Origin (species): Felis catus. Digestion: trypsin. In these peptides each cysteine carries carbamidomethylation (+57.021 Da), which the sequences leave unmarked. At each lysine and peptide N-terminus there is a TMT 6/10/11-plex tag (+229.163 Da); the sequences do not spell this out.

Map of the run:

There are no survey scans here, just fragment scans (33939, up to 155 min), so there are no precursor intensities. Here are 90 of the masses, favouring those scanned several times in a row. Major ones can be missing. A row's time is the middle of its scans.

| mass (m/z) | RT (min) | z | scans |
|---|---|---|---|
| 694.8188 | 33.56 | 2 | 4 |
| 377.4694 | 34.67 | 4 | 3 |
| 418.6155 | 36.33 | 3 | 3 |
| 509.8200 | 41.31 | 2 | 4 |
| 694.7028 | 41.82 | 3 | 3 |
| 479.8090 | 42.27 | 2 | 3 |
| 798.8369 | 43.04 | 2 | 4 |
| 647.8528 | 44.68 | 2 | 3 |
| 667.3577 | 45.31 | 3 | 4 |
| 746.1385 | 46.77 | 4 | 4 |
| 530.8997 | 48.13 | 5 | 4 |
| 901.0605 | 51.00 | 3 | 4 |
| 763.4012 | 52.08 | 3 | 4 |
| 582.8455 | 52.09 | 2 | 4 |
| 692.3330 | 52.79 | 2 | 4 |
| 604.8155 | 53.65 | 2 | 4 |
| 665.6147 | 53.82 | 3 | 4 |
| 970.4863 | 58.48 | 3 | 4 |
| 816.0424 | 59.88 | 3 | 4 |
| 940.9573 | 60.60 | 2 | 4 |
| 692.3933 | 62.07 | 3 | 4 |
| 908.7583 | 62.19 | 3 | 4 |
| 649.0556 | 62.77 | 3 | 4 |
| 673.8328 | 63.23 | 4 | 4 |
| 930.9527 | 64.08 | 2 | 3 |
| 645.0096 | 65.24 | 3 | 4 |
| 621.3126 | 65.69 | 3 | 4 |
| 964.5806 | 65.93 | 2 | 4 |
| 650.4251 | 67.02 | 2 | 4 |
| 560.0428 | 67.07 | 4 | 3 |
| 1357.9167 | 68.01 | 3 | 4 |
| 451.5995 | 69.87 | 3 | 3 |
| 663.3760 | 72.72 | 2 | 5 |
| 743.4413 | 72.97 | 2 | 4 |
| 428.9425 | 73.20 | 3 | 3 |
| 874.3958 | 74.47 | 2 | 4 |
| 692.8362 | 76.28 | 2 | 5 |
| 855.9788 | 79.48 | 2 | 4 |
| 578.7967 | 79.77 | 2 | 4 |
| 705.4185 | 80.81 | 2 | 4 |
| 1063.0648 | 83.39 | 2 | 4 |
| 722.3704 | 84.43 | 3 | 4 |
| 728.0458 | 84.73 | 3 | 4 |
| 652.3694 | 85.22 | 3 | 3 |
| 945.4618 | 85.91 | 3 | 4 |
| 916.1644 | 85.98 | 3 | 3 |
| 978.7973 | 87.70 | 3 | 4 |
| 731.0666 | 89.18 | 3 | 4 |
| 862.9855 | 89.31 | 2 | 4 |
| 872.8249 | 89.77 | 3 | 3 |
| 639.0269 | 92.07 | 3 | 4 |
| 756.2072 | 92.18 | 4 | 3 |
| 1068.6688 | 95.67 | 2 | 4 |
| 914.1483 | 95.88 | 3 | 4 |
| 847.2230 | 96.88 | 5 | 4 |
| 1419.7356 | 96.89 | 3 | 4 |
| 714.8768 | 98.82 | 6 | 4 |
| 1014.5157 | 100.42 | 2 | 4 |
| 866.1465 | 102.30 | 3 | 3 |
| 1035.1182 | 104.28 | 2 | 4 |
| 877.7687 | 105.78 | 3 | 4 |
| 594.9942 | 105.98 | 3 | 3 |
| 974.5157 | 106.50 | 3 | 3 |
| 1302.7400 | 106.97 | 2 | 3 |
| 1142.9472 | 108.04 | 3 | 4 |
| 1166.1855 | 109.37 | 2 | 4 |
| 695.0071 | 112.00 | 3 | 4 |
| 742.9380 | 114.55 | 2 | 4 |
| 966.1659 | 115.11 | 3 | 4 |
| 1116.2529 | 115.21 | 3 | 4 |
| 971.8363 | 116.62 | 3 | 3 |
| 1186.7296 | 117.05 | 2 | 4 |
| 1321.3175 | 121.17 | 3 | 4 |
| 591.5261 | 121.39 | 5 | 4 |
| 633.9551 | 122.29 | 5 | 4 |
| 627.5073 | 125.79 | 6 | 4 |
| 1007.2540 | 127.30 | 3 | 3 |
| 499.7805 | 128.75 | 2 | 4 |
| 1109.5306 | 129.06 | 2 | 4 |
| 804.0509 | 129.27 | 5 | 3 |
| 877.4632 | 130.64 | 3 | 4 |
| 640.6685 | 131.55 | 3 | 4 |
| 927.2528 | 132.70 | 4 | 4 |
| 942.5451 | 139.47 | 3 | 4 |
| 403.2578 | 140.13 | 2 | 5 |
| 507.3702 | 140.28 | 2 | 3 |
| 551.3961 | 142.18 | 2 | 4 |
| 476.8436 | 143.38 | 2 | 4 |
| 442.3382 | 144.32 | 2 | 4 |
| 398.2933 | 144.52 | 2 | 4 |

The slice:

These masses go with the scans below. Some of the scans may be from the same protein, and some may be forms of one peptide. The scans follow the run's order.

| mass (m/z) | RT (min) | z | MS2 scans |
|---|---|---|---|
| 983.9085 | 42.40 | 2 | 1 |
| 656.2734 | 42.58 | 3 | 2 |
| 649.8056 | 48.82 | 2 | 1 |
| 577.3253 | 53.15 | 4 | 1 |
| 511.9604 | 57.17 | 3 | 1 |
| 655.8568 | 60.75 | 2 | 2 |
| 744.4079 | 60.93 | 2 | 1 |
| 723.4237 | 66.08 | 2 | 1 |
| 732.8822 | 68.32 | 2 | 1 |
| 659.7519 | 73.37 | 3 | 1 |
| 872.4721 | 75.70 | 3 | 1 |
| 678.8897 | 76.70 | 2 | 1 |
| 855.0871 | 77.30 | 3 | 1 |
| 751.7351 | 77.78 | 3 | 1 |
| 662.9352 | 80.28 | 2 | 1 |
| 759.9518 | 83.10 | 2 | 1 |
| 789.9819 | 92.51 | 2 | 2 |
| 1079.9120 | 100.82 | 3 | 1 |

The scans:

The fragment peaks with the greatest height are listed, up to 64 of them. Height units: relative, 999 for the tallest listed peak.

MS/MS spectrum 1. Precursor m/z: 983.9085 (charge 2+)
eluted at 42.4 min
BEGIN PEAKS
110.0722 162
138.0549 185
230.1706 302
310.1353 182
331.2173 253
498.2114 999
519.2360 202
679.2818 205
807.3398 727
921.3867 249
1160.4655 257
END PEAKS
Possible sequences: {"ECCHTENPPDCYR": "90%"}
Fragment assignments: imm H = 110.07 | tag ion = 230.17 | a1 = 331.22 | y3 = 498.21 | b2 = 519.24 | b3 = 679.28 | y6 = 807.34 | y7 = 921.39 | b7 = 1160.47

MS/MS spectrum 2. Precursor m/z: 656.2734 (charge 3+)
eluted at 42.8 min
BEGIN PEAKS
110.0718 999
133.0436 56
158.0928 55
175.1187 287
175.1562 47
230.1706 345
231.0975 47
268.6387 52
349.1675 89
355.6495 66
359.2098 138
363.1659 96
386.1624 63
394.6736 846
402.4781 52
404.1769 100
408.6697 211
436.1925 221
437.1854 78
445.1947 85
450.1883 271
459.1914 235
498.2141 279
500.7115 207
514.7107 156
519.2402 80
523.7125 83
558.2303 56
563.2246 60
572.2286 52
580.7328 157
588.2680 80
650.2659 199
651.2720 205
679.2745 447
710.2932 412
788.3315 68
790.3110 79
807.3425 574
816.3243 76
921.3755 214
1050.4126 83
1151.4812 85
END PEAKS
Same neutral mass as scan 1, at another charge and at about the same time. Recurring here: scan 1's b2, b3, y3, y6 and y7.
Possible sequences: {"ECCHTENPPDCYR": "99%"}
Fragment assignments: imm H = 110.07 | imm C(cam) = 133.04 | y1-NH3 = 158.09 | y1 = 175.12 | tag ion = 230.17 | int TE = 231.10 | y5^2+ = 355.65 | b1 = 359.21 | y6^2+ = 404.18 | b4^2+ = 408.67 | b5-H2O^2+ = 450.19 | b5^2+ = 459.19 | y3 = 498.21 | b6-H2O^2+ = 514.71 | b2 = 519.24 | b6^2+ = 523.71 | b7-NH3^2+ = 572.23 | b7^2+ = 580.73 | precursor-H2O^3+ = 650.27 | a3 = 651.27 | b3 = 679.27 | y5 = 710.29 | a4 = 788.33 | y6-NH3 = 790.31 | y6 = 807.34 | b4 = 816.32 | y7 = 921.38 | y8 = 1050.41 | y9 = 1151.48

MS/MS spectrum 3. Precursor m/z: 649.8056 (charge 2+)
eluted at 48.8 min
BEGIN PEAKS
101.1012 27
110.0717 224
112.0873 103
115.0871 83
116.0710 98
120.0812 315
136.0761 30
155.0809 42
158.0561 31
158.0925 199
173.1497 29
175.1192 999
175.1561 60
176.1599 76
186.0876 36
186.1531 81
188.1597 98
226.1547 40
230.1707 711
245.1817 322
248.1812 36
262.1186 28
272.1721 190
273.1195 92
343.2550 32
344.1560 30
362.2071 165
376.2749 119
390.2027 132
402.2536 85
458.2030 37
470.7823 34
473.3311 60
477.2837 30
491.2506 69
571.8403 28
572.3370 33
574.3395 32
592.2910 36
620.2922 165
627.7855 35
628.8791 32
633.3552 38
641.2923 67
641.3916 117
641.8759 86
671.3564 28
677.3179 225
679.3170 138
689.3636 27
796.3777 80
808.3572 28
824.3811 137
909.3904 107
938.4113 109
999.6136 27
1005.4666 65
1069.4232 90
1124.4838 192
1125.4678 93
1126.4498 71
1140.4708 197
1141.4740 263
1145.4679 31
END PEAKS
Possible sequences: {"CTEGFNADR": "99%"}
Fragment assignments: imm R-NH3 = 112.09 | imm F = 120.08 | y1-NH3 = 158.09 | y1 = 175.12 | int NA = 186.09 | tag ion = 230.17 | int FN = 262.12 | y2-NH3 = 273.12 | y3-NH3 = 344.16 | a1 = 362.21 | b1 = 390.20 | y4-NH3 = 458.20 | b2 = 491.25 | a3 = 592.29 | b3 = 620.29 | precursor-NH3^2+ = 641.29 | b4 = 677.32 | y6 = 679.32 | y7 = 808.36 | b5 = 824.38 | y8 = 909.39 | b6 = 938.41 | b8 = 1124.48

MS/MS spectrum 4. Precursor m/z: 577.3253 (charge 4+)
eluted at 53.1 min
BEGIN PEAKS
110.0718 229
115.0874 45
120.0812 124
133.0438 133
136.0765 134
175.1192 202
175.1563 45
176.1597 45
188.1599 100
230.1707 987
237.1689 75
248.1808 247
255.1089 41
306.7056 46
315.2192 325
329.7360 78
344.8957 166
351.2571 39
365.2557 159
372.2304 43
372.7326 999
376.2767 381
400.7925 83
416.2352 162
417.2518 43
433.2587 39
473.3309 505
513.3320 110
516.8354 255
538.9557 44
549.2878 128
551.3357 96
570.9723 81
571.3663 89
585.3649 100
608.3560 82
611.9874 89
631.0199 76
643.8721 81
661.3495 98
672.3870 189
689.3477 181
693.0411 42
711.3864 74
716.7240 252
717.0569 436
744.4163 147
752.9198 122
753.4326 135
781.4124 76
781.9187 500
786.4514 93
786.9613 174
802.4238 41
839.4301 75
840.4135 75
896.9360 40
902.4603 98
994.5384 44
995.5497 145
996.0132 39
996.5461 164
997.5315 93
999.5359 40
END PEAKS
Possible sequences: {"GECIISSNKDDRPK": "99%"}
Fragment assignments: imm C(cam) = 133.04 | tag ion = 230.17 | y2^2+ = 237.17 | y3-NH3^2+ = 306.71 | y3^2+ = 315.22 | y4^2+ = 372.73 | y1 = 376.28 | b2 = 416.24 | y2 = 473.33 | b12^3+ = 611.99 | y12^3+ = 631.02 | b4 = 689.35 | y9-NH3^2+ = 744.42 | y9^2+ = 752.92 | b10^2+ = 781.92 | b5 = 802.42 | b11^2+ = 839.43

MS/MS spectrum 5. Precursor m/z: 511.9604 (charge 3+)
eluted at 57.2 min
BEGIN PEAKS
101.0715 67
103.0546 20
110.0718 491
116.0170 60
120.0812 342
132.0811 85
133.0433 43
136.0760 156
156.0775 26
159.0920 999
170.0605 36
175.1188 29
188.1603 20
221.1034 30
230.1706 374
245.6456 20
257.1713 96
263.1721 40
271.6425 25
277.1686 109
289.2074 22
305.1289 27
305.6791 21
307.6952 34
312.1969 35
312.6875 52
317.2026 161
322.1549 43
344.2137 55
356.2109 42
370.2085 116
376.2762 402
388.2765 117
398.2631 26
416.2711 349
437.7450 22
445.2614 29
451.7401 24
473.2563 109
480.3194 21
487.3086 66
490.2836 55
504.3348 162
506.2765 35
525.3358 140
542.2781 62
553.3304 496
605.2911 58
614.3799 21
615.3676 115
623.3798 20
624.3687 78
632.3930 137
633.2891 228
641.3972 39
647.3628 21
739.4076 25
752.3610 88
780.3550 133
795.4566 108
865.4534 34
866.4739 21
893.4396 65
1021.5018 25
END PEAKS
Possible sequences: {"SVHWYQQK": "99%"}
Fragment assignments: imm Q = 101.07 | imm H = 110.07 | imm Y = 136.08 | imm W = 159.09 | tag ion = 230.17 | b3^2+ = 277.17 | a1 = 289.21 | b1 = 317.20 | b4^2+ = 370.21 | y1 = 376.28 | a2 = 388.28 | b2-H2O = 398.26 | b2 = 416.27 | b5^2+ = 451.74 | y2-NH3 = 487.31 | y2 = 504.33 | a3 = 525.34 | b3 = 553.33 | y3-H2O = 614.38 | y3-NH3 = 615.37 | y3 = 632.39 | b4 = 739.41 | y4 = 795.46

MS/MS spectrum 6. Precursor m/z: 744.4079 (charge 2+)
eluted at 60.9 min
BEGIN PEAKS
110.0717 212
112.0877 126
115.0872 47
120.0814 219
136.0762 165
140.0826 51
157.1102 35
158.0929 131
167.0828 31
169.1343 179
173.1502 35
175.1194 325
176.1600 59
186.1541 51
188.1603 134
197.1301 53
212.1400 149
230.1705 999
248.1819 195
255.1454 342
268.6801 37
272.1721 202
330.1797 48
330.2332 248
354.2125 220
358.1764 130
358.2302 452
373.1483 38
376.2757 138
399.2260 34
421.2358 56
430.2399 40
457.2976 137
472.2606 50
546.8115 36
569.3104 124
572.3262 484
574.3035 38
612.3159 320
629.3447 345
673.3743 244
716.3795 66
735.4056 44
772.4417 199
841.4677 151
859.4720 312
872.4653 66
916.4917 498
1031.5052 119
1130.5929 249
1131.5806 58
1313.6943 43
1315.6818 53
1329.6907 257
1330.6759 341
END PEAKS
Possible sequences: {"QVDTVSPPYPR": "99%"}
Fragment assignments: imm R-NH3 = 112.09 | imm Y = 136.08 | y1-H2O = 157.11 | y1-NH3 = 158.09 | y1 = 175.12 | tag ion = 230.17 | y2-NH3 = 255.15 | y2 = 272.17 | a1 = 330.23 | int PPY = 358.18 | b1 = 358.23 | b2 = 457.30 | b3 = 572.33 | y5-NH3 = 612.32 | y5 = 629.34 | b4 = 673.37 | y6 = 716.38 | precursor-H2O^2+ = 735.41 | b5 = 772.44 | b6-H2O = 841.47 | b6 = 859.47 | y8 = 916.49 | y10 = 1130.59 | b10 = 1313.69

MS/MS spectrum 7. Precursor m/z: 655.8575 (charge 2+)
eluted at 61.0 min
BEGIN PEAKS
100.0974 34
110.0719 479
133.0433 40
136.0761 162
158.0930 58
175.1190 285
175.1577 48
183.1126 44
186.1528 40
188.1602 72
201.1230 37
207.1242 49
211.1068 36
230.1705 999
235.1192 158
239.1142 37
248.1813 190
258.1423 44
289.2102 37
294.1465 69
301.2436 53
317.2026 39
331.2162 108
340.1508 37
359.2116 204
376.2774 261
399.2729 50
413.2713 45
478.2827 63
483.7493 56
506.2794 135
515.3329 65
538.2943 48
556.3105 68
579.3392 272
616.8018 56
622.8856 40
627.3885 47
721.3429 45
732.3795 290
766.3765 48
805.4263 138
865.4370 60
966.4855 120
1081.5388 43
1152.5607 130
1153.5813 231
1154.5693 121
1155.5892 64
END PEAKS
Possible sequences: {"EFPEPHLGR": "95%"}
Fragment assignments: imm H = 110.07 | y1-NH3 = 158.09 | y1 = 175.12 | tag ion = 230.17 | a1 = 331.22 | b1 = 359.21 | a2 = 478.28 | b6^2+ = 483.75 | b2 = 506.28 | y5 = 579.34 | b4 = 732.38 | y7 = 805.43 | b6 = 966.49

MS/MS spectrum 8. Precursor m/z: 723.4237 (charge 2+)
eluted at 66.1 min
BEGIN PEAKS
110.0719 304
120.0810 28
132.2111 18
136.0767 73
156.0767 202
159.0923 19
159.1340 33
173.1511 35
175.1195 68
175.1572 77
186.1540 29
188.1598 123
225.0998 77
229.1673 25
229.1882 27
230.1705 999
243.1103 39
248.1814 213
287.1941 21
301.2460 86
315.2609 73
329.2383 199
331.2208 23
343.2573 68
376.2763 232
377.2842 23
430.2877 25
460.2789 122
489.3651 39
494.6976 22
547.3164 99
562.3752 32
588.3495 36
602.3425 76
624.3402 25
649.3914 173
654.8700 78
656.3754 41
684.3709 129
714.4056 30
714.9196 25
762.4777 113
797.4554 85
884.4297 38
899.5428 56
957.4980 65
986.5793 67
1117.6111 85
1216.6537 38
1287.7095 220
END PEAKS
Possible sequences: {"VMSHICLK": "99%"}
Fragment assignments: imm H = 110.07 | tag ion = 230.17 | a1 = 301.25 | b1 = 329.24 | y1 = 376.28 | b2 = 460.28 | y2 = 489.37 | b3 = 547.32 | y3 = 649.39 | a4 = 656.38 | b4 = 684.37 | precursor-H2O^2+ = 714.41 | precursor-NH3^2+ = 714.92 | y4 = 762.48 | b5 = 797.46 | y5 = 899.54 | b6 = 957.50 | y6 = 986.58 | y7 = 1117.61

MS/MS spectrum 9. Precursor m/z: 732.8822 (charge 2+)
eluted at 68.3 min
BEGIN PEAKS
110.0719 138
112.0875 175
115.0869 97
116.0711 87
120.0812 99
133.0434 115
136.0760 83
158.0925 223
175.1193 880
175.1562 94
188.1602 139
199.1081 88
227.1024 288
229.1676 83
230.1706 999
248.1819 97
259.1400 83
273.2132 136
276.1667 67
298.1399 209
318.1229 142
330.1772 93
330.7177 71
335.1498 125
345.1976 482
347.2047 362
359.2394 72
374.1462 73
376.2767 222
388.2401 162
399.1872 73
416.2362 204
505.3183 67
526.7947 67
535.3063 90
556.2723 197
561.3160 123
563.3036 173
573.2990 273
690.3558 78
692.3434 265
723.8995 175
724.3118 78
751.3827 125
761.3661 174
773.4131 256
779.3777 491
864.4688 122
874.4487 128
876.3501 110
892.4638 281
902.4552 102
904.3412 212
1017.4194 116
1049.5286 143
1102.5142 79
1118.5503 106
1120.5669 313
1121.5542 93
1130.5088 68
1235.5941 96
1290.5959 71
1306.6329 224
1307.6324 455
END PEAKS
Possible sequences: {"DAFESIPEATR": "99%"}
Fragment assignments: imm R-NH3 = 112.09 | imm F = 120.08 | y1-NH3 = 158.09 | y1 = 175.12 | int PE-CO = 199.11 | int PE = 227.10 | tag ion = 230.17 | y2-NH3 = 259.14 | y2 = 276.17 | int PEA = 298.14 | y3-NH3 = 330.18 | b1 = 345.20 | y3 = 347.20 | a2 = 388.24 | int PEAT = 399.19 | b2 = 416.24 | a3 = 535.31 | y5-NH3 = 556.27 | b3 = 563.30 | y5 = 573.30 | b4 = 692.34 | a5 = 751.38 | b5-H2O = 761.37 | y7 = 773.41 | b5 = 779.38 | a6 = 864.47 | b6-H2O = 874.45 | b6 = 892.46 | y8 = 902.46 | y9 = 1049.53 | b8 = 1118.55 | y10 = 1120.57

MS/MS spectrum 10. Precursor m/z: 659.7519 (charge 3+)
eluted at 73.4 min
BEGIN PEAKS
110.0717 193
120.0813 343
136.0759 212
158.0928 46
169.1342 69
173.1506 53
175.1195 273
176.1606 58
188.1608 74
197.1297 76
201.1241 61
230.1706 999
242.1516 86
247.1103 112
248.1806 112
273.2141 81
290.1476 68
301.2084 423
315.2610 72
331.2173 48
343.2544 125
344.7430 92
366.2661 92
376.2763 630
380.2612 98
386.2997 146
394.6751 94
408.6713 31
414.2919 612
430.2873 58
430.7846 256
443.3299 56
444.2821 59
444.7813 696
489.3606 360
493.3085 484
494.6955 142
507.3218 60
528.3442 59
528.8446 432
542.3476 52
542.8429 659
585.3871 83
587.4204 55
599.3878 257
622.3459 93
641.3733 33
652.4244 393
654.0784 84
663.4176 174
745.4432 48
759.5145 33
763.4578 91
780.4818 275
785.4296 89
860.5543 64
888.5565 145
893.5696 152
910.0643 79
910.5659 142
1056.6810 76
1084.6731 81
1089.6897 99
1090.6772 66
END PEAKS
Possible sequences: {"TKAEPVIQYLK": "99%"}
Fragment assignments: imm Y = 136.08 | int PV-CO = 169.13 | int PV = 197.13 | tag ion = 230.17 | int IQ = 242.15 | b1 = 331.22 | b2^2+ = 344.74 | y1 = 376.28 | b3^2+ = 380.26 | b4^2+ = 444.78 | y2 = 489.36 | b5^2+ = 493.31 | b6^2+ = 542.84 | b7^2+ = 599.39 | y3 = 652.42 | precursor-NH3^3+ = 654.08 | b8^2+ = 663.42 | b3 = 759.51 | y4-NH3 = 763.46 | y4 = 780.48 | b4 = 888.56 | y5 = 893.57 | a6 = 1056.68 | b6 = 1084.67 | y7 = 1089.69

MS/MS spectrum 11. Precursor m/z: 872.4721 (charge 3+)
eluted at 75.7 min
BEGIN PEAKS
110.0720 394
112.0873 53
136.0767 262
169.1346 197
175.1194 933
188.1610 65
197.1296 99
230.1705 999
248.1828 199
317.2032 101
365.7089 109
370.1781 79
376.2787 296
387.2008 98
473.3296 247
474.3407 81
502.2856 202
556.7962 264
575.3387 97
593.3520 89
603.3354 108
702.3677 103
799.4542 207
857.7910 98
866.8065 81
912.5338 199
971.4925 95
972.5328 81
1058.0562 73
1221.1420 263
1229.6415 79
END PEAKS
Possible sequences: {"SGQTPVLIIYSDTNRPSGIPDR": "90%"}
Fragment assignments: imm R-NH3 = 112.09 | imm Y = 136.08 | int PV-CO = 169.13 | y1 = 175.12 | int PV = 197.13 | tag ion = 230.17 | b1 = 317.20 | y3-NH3 = 370.18 | y3 = 387.20 | b3 = 502.29 | y10^2+ = 556.80 | a4 = 575.34 | b4 = 603.34 | b6 = 799.45 | precursor-NH3^3+ = 866.81 | b7 = 912.53 | b21^2+ = 1221.14

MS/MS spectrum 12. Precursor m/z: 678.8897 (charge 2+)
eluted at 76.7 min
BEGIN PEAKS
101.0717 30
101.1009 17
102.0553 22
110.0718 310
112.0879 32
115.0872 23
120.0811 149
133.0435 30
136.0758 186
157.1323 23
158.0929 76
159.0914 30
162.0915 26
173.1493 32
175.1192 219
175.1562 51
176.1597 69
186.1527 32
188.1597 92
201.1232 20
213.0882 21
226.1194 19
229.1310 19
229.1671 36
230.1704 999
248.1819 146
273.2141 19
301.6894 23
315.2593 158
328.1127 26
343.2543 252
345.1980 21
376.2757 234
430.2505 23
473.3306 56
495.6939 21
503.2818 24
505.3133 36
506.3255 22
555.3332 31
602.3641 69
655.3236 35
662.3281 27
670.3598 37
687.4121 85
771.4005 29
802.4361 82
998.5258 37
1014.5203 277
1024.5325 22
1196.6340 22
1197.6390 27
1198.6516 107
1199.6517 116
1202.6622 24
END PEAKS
Possible sequences: {"LPDDTLGGLAR": "99%"}
Fragment assignments: imm R-NH3 = 112.09 | y1-NH3 = 158.09 | y1 = 175.12 | y2-NH3 = 229.13 | tag ion = 230.17 | a1 = 315.26 | int PDD = 328.11 | b1 = 343.25 | b3 = 555.33 | b4 = 670.36 | y7 = 687.41 | b5 = 771.40 | y8 = 802.44 | b8 = 998.53 | y10 = 1014.52

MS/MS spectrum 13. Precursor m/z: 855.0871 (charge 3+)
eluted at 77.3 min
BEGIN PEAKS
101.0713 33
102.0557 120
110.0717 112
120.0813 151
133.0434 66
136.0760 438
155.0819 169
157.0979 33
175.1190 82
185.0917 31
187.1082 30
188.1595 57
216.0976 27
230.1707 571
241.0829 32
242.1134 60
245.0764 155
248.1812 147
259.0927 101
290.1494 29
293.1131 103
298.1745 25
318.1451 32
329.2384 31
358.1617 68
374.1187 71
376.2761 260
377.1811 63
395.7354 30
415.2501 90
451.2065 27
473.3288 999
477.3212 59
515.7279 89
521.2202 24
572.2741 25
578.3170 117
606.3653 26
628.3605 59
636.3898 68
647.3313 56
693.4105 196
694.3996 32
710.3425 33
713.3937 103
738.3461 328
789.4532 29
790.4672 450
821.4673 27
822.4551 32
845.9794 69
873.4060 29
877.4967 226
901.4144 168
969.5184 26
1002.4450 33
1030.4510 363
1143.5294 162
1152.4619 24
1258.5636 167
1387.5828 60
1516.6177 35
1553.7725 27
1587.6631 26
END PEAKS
Possible sequences: {"GQYCYELDEEAVSPGYPK": "99%"}
Fragment assignments: imm Q = 101.07 | imm E = 102.06 | imm C(cam) = 133.04 | imm Y = 136.08 | int PG = 155.08 | int SP-CO = 157.10 | int SP = 185.09 | int VS = 187.11 | tag ion = 230.17 | int EE-H2O = 241.08 | int SPG = 242.11 | int DE = 245.08 | int EE = 259.09 | int YE = 293.11 | int PGY = 318.15 | int ELD = 358.16 | int DEE = 374.12 | y1 = 376.28 | y5^2+ = 395.74 | b2 = 415.25 | y2 = 473.33 | int YELD = 521.22 | b3 = 578.32 | y3 = 636.39 | y4 = 693.41 | b4 = 738.35 | y5 = 790.47 | y6 = 877.50 | b5 = 901.41 | b6 = 1030.45 | b7 = 1143.53 | b8 = 1258.56 | b9 = 1387.58 | b11 = 1587.66

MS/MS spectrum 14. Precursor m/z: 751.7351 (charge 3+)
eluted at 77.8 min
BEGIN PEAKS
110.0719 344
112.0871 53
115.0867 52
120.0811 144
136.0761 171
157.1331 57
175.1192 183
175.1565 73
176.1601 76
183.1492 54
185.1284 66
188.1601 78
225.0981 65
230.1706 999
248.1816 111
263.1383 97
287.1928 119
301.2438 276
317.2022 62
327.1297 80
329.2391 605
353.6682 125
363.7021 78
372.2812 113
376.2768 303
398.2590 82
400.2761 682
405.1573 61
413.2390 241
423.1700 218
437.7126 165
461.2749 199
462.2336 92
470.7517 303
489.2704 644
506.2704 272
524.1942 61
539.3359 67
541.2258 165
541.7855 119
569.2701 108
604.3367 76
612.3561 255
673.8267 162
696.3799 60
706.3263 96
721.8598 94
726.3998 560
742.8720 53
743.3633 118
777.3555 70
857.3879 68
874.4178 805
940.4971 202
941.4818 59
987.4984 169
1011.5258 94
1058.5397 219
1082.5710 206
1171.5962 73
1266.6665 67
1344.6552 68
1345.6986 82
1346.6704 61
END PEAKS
Possible sequences: {"GIPDNVDAALALPAHSYSGR": "99%"}
Fragment assignments: imm H = 110.07 | imm R-NH3 = 112.09 | imm Y = 136.08 | int AL-CO = 157.13 | y1 = 175.12 | int AL = 185.13 | int HS = 225.10 | tag ion = 230.17 | b1 = 287.19 | int PDN = 327.13 | y6^2+ = 353.67 | a2 = 372.28 | b2 = 400.28 | y8^2+ = 437.71 | int PDNVD = 541.23 | y5 = 569.27 | b4 = 612.36 | y6 = 706.33 | b5 = 726.40 | y7 = 777.36 | y8-NH3 = 857.39 | y8 = 874.42 | b7 = 940.50 | y9 = 987.50 | b8 = 1011.53 | y10 = 1058.54 | b9 = 1082.57

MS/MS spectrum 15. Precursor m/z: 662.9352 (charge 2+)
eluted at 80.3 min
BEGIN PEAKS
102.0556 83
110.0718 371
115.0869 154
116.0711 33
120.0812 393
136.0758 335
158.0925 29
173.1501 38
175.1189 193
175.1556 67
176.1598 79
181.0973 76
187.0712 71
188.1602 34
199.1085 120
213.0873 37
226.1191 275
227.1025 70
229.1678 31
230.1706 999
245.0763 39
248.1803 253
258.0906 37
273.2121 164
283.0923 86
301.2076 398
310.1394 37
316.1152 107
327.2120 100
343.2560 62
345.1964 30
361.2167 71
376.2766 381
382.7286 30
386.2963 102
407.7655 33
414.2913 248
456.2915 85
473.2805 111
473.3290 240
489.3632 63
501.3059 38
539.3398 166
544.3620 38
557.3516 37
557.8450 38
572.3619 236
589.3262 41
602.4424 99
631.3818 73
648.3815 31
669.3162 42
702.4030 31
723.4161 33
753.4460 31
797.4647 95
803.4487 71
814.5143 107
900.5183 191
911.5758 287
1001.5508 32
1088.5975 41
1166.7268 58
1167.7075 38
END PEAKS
Possible sequences: {"ALPPDLLK": "98%"}
Fragment assignments: tag ion = 230.17 | a1 = 273.21 | b1 = 301.21 | int PPD = 310.14 | y1 = 376.28 | a2 = 386.30 | y5^2+ = 407.77 | b2 = 414.29 | y6^2+ = 456.29 | y2 = 489.36 | y3 = 602.44 | b5 = 723.42 | y5 = 814.51 | y6 = 911.58

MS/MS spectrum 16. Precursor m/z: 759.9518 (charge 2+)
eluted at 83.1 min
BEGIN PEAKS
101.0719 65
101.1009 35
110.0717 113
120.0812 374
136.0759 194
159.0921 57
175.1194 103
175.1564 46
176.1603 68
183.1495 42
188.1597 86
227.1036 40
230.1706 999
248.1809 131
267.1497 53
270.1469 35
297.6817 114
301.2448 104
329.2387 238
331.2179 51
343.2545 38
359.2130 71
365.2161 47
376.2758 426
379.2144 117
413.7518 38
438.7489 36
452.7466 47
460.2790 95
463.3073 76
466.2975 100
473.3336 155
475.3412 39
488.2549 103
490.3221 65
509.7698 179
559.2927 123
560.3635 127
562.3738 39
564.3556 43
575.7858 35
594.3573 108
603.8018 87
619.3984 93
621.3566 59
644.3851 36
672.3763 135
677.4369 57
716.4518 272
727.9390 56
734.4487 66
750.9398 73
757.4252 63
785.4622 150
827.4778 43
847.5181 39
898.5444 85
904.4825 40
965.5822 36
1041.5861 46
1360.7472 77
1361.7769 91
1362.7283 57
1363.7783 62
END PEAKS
Possible sequences: {"EEALLLMNK": "99%"}
Fragment assignments: tag ion = 230.17 | a1 = 331.22 | b1 = 359.21 | y1 = 376.28 | b2 = 488.25 | y2 = 490.32 | b3 = 559.29 | y3 = 621.36 | a4 = 644.39 | b4 = 672.38 | y4 = 734.45 | precursor-H2O^2+ = 750.94 | b5 = 785.46 | b6 = 898.54
Probably mixed in: VHQYFNMGLIQPGSVK (3+), giving b2 = 466.30 | y2 = 475.34 | y3 = 562.37 | b3 = 594.36 | y4 = 619.40 | y5 = 716.45 | b5 = 904.48

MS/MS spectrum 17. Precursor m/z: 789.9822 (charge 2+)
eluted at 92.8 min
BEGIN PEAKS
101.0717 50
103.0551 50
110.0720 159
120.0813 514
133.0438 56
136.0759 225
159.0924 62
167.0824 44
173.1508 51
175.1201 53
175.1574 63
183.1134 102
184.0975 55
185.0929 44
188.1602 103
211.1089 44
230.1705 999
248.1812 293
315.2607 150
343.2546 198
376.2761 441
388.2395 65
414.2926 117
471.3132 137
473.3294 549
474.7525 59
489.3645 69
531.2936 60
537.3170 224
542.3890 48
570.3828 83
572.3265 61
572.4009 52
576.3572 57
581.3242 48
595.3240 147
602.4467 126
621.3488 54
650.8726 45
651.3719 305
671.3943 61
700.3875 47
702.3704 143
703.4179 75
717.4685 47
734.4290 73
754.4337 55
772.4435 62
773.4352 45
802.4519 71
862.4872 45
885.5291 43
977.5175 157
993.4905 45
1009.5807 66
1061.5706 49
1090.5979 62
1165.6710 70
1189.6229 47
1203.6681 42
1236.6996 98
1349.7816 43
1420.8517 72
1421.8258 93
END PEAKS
Possible sequences: {"IAGVYEDLLK": "99%"}
Fragment assignments: imm Y = 136.08 | tag ion = 230.17 | a1 = 315.26 | b1 = 343.25 | y1 = 376.28 | b2 = 414.29 | b3 = 471.31 | y2 = 489.36 | a4 = 542.39 | b4 = 570.38 | y3 = 602.45 | y4 = 717.47 | b6 = 862.49 | b7 = 977.52 | y6 = 1009.58 | b8 = 1090.60 | y8 = 1165.67 | b9 = 1203.67 | y9 = 1236.70

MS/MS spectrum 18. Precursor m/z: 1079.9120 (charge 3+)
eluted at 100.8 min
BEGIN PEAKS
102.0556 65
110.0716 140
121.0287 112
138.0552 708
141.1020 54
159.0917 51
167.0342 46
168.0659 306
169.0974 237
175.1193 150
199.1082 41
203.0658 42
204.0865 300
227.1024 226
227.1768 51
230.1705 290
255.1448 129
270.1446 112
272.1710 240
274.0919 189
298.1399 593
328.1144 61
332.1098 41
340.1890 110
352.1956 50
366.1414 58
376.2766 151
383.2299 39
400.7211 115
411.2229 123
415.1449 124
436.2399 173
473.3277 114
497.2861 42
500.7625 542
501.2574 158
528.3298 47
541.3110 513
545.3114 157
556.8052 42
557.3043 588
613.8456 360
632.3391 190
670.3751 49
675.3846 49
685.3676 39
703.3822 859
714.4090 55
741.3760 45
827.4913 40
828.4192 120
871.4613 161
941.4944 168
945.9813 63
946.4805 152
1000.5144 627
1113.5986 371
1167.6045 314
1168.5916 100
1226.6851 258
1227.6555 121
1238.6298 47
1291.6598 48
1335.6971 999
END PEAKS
Possible sequences: no reliable match

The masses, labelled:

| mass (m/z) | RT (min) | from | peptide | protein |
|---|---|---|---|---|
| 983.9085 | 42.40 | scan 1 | ECCHTENPPDCYR | AFM |
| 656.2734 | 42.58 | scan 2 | ECCHTENPPDCYR | AFM |
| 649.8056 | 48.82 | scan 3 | CTEGFNADR | VTN |
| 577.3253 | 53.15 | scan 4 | GECIISSNKDDRPK | AFM |
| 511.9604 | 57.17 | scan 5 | SVHWYQQK | Ig lambda variable (A0A291NH80) |
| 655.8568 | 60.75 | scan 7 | EFPEPHLGR | APOM |
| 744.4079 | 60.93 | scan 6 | QVDTVSPPYPR | VTN |
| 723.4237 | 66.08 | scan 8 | VMSHICLK | AFM |
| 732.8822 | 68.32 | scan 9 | DAFESIPEATR | APOC1 |
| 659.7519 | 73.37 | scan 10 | TKAEPVIQYLK | AFM |
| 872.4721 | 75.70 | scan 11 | SGQTPVLIIYSDTNRPSGIPDR | Ig lambda variable (A0A291NH80) |
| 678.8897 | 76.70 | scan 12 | LPDDTLGGLAR | LRG1 |
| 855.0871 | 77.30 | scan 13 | GQYCYELDEEAVSPGYPK | VTN |
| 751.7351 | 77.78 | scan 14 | GIPDNVDAALALPAHSYSGR | VTN |
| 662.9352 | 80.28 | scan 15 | ALPPDLLK | LRG1 |
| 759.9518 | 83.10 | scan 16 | EEALLLMNK | VNN1 |
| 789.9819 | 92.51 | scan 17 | IAGVYEDLLK | AFM |
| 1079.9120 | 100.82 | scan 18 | unknown | - |

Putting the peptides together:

- Scans 1, 2, 4, 8, 10 and 17: 5 peptides of Albumin domain-containing protein (AFM, A0ABI7XHI1). These scans cover residues 204-214, 284-291, 311-324 and 373-395 of its 601 residues.
- Scans 3, 6, 13 and 14: 4 peptides of SMB domain-containing protein (VTN, A0ABI8A335). These scans cover residues 28-36, 168-185, 240-259 and 443-453 of its 468 residues.
- Scans 5 and 11: 2 peptides of Ig lambda variable (A0A291NH80). These scans cover residues 50-79 of its 189 residues.
- Scans 12 and 15: 2 peptides of LRRCT domain-containing protein (LRG1, A0ABI8ARC5). These scans cover residues 157-167 and 276-283 of its 420 residues.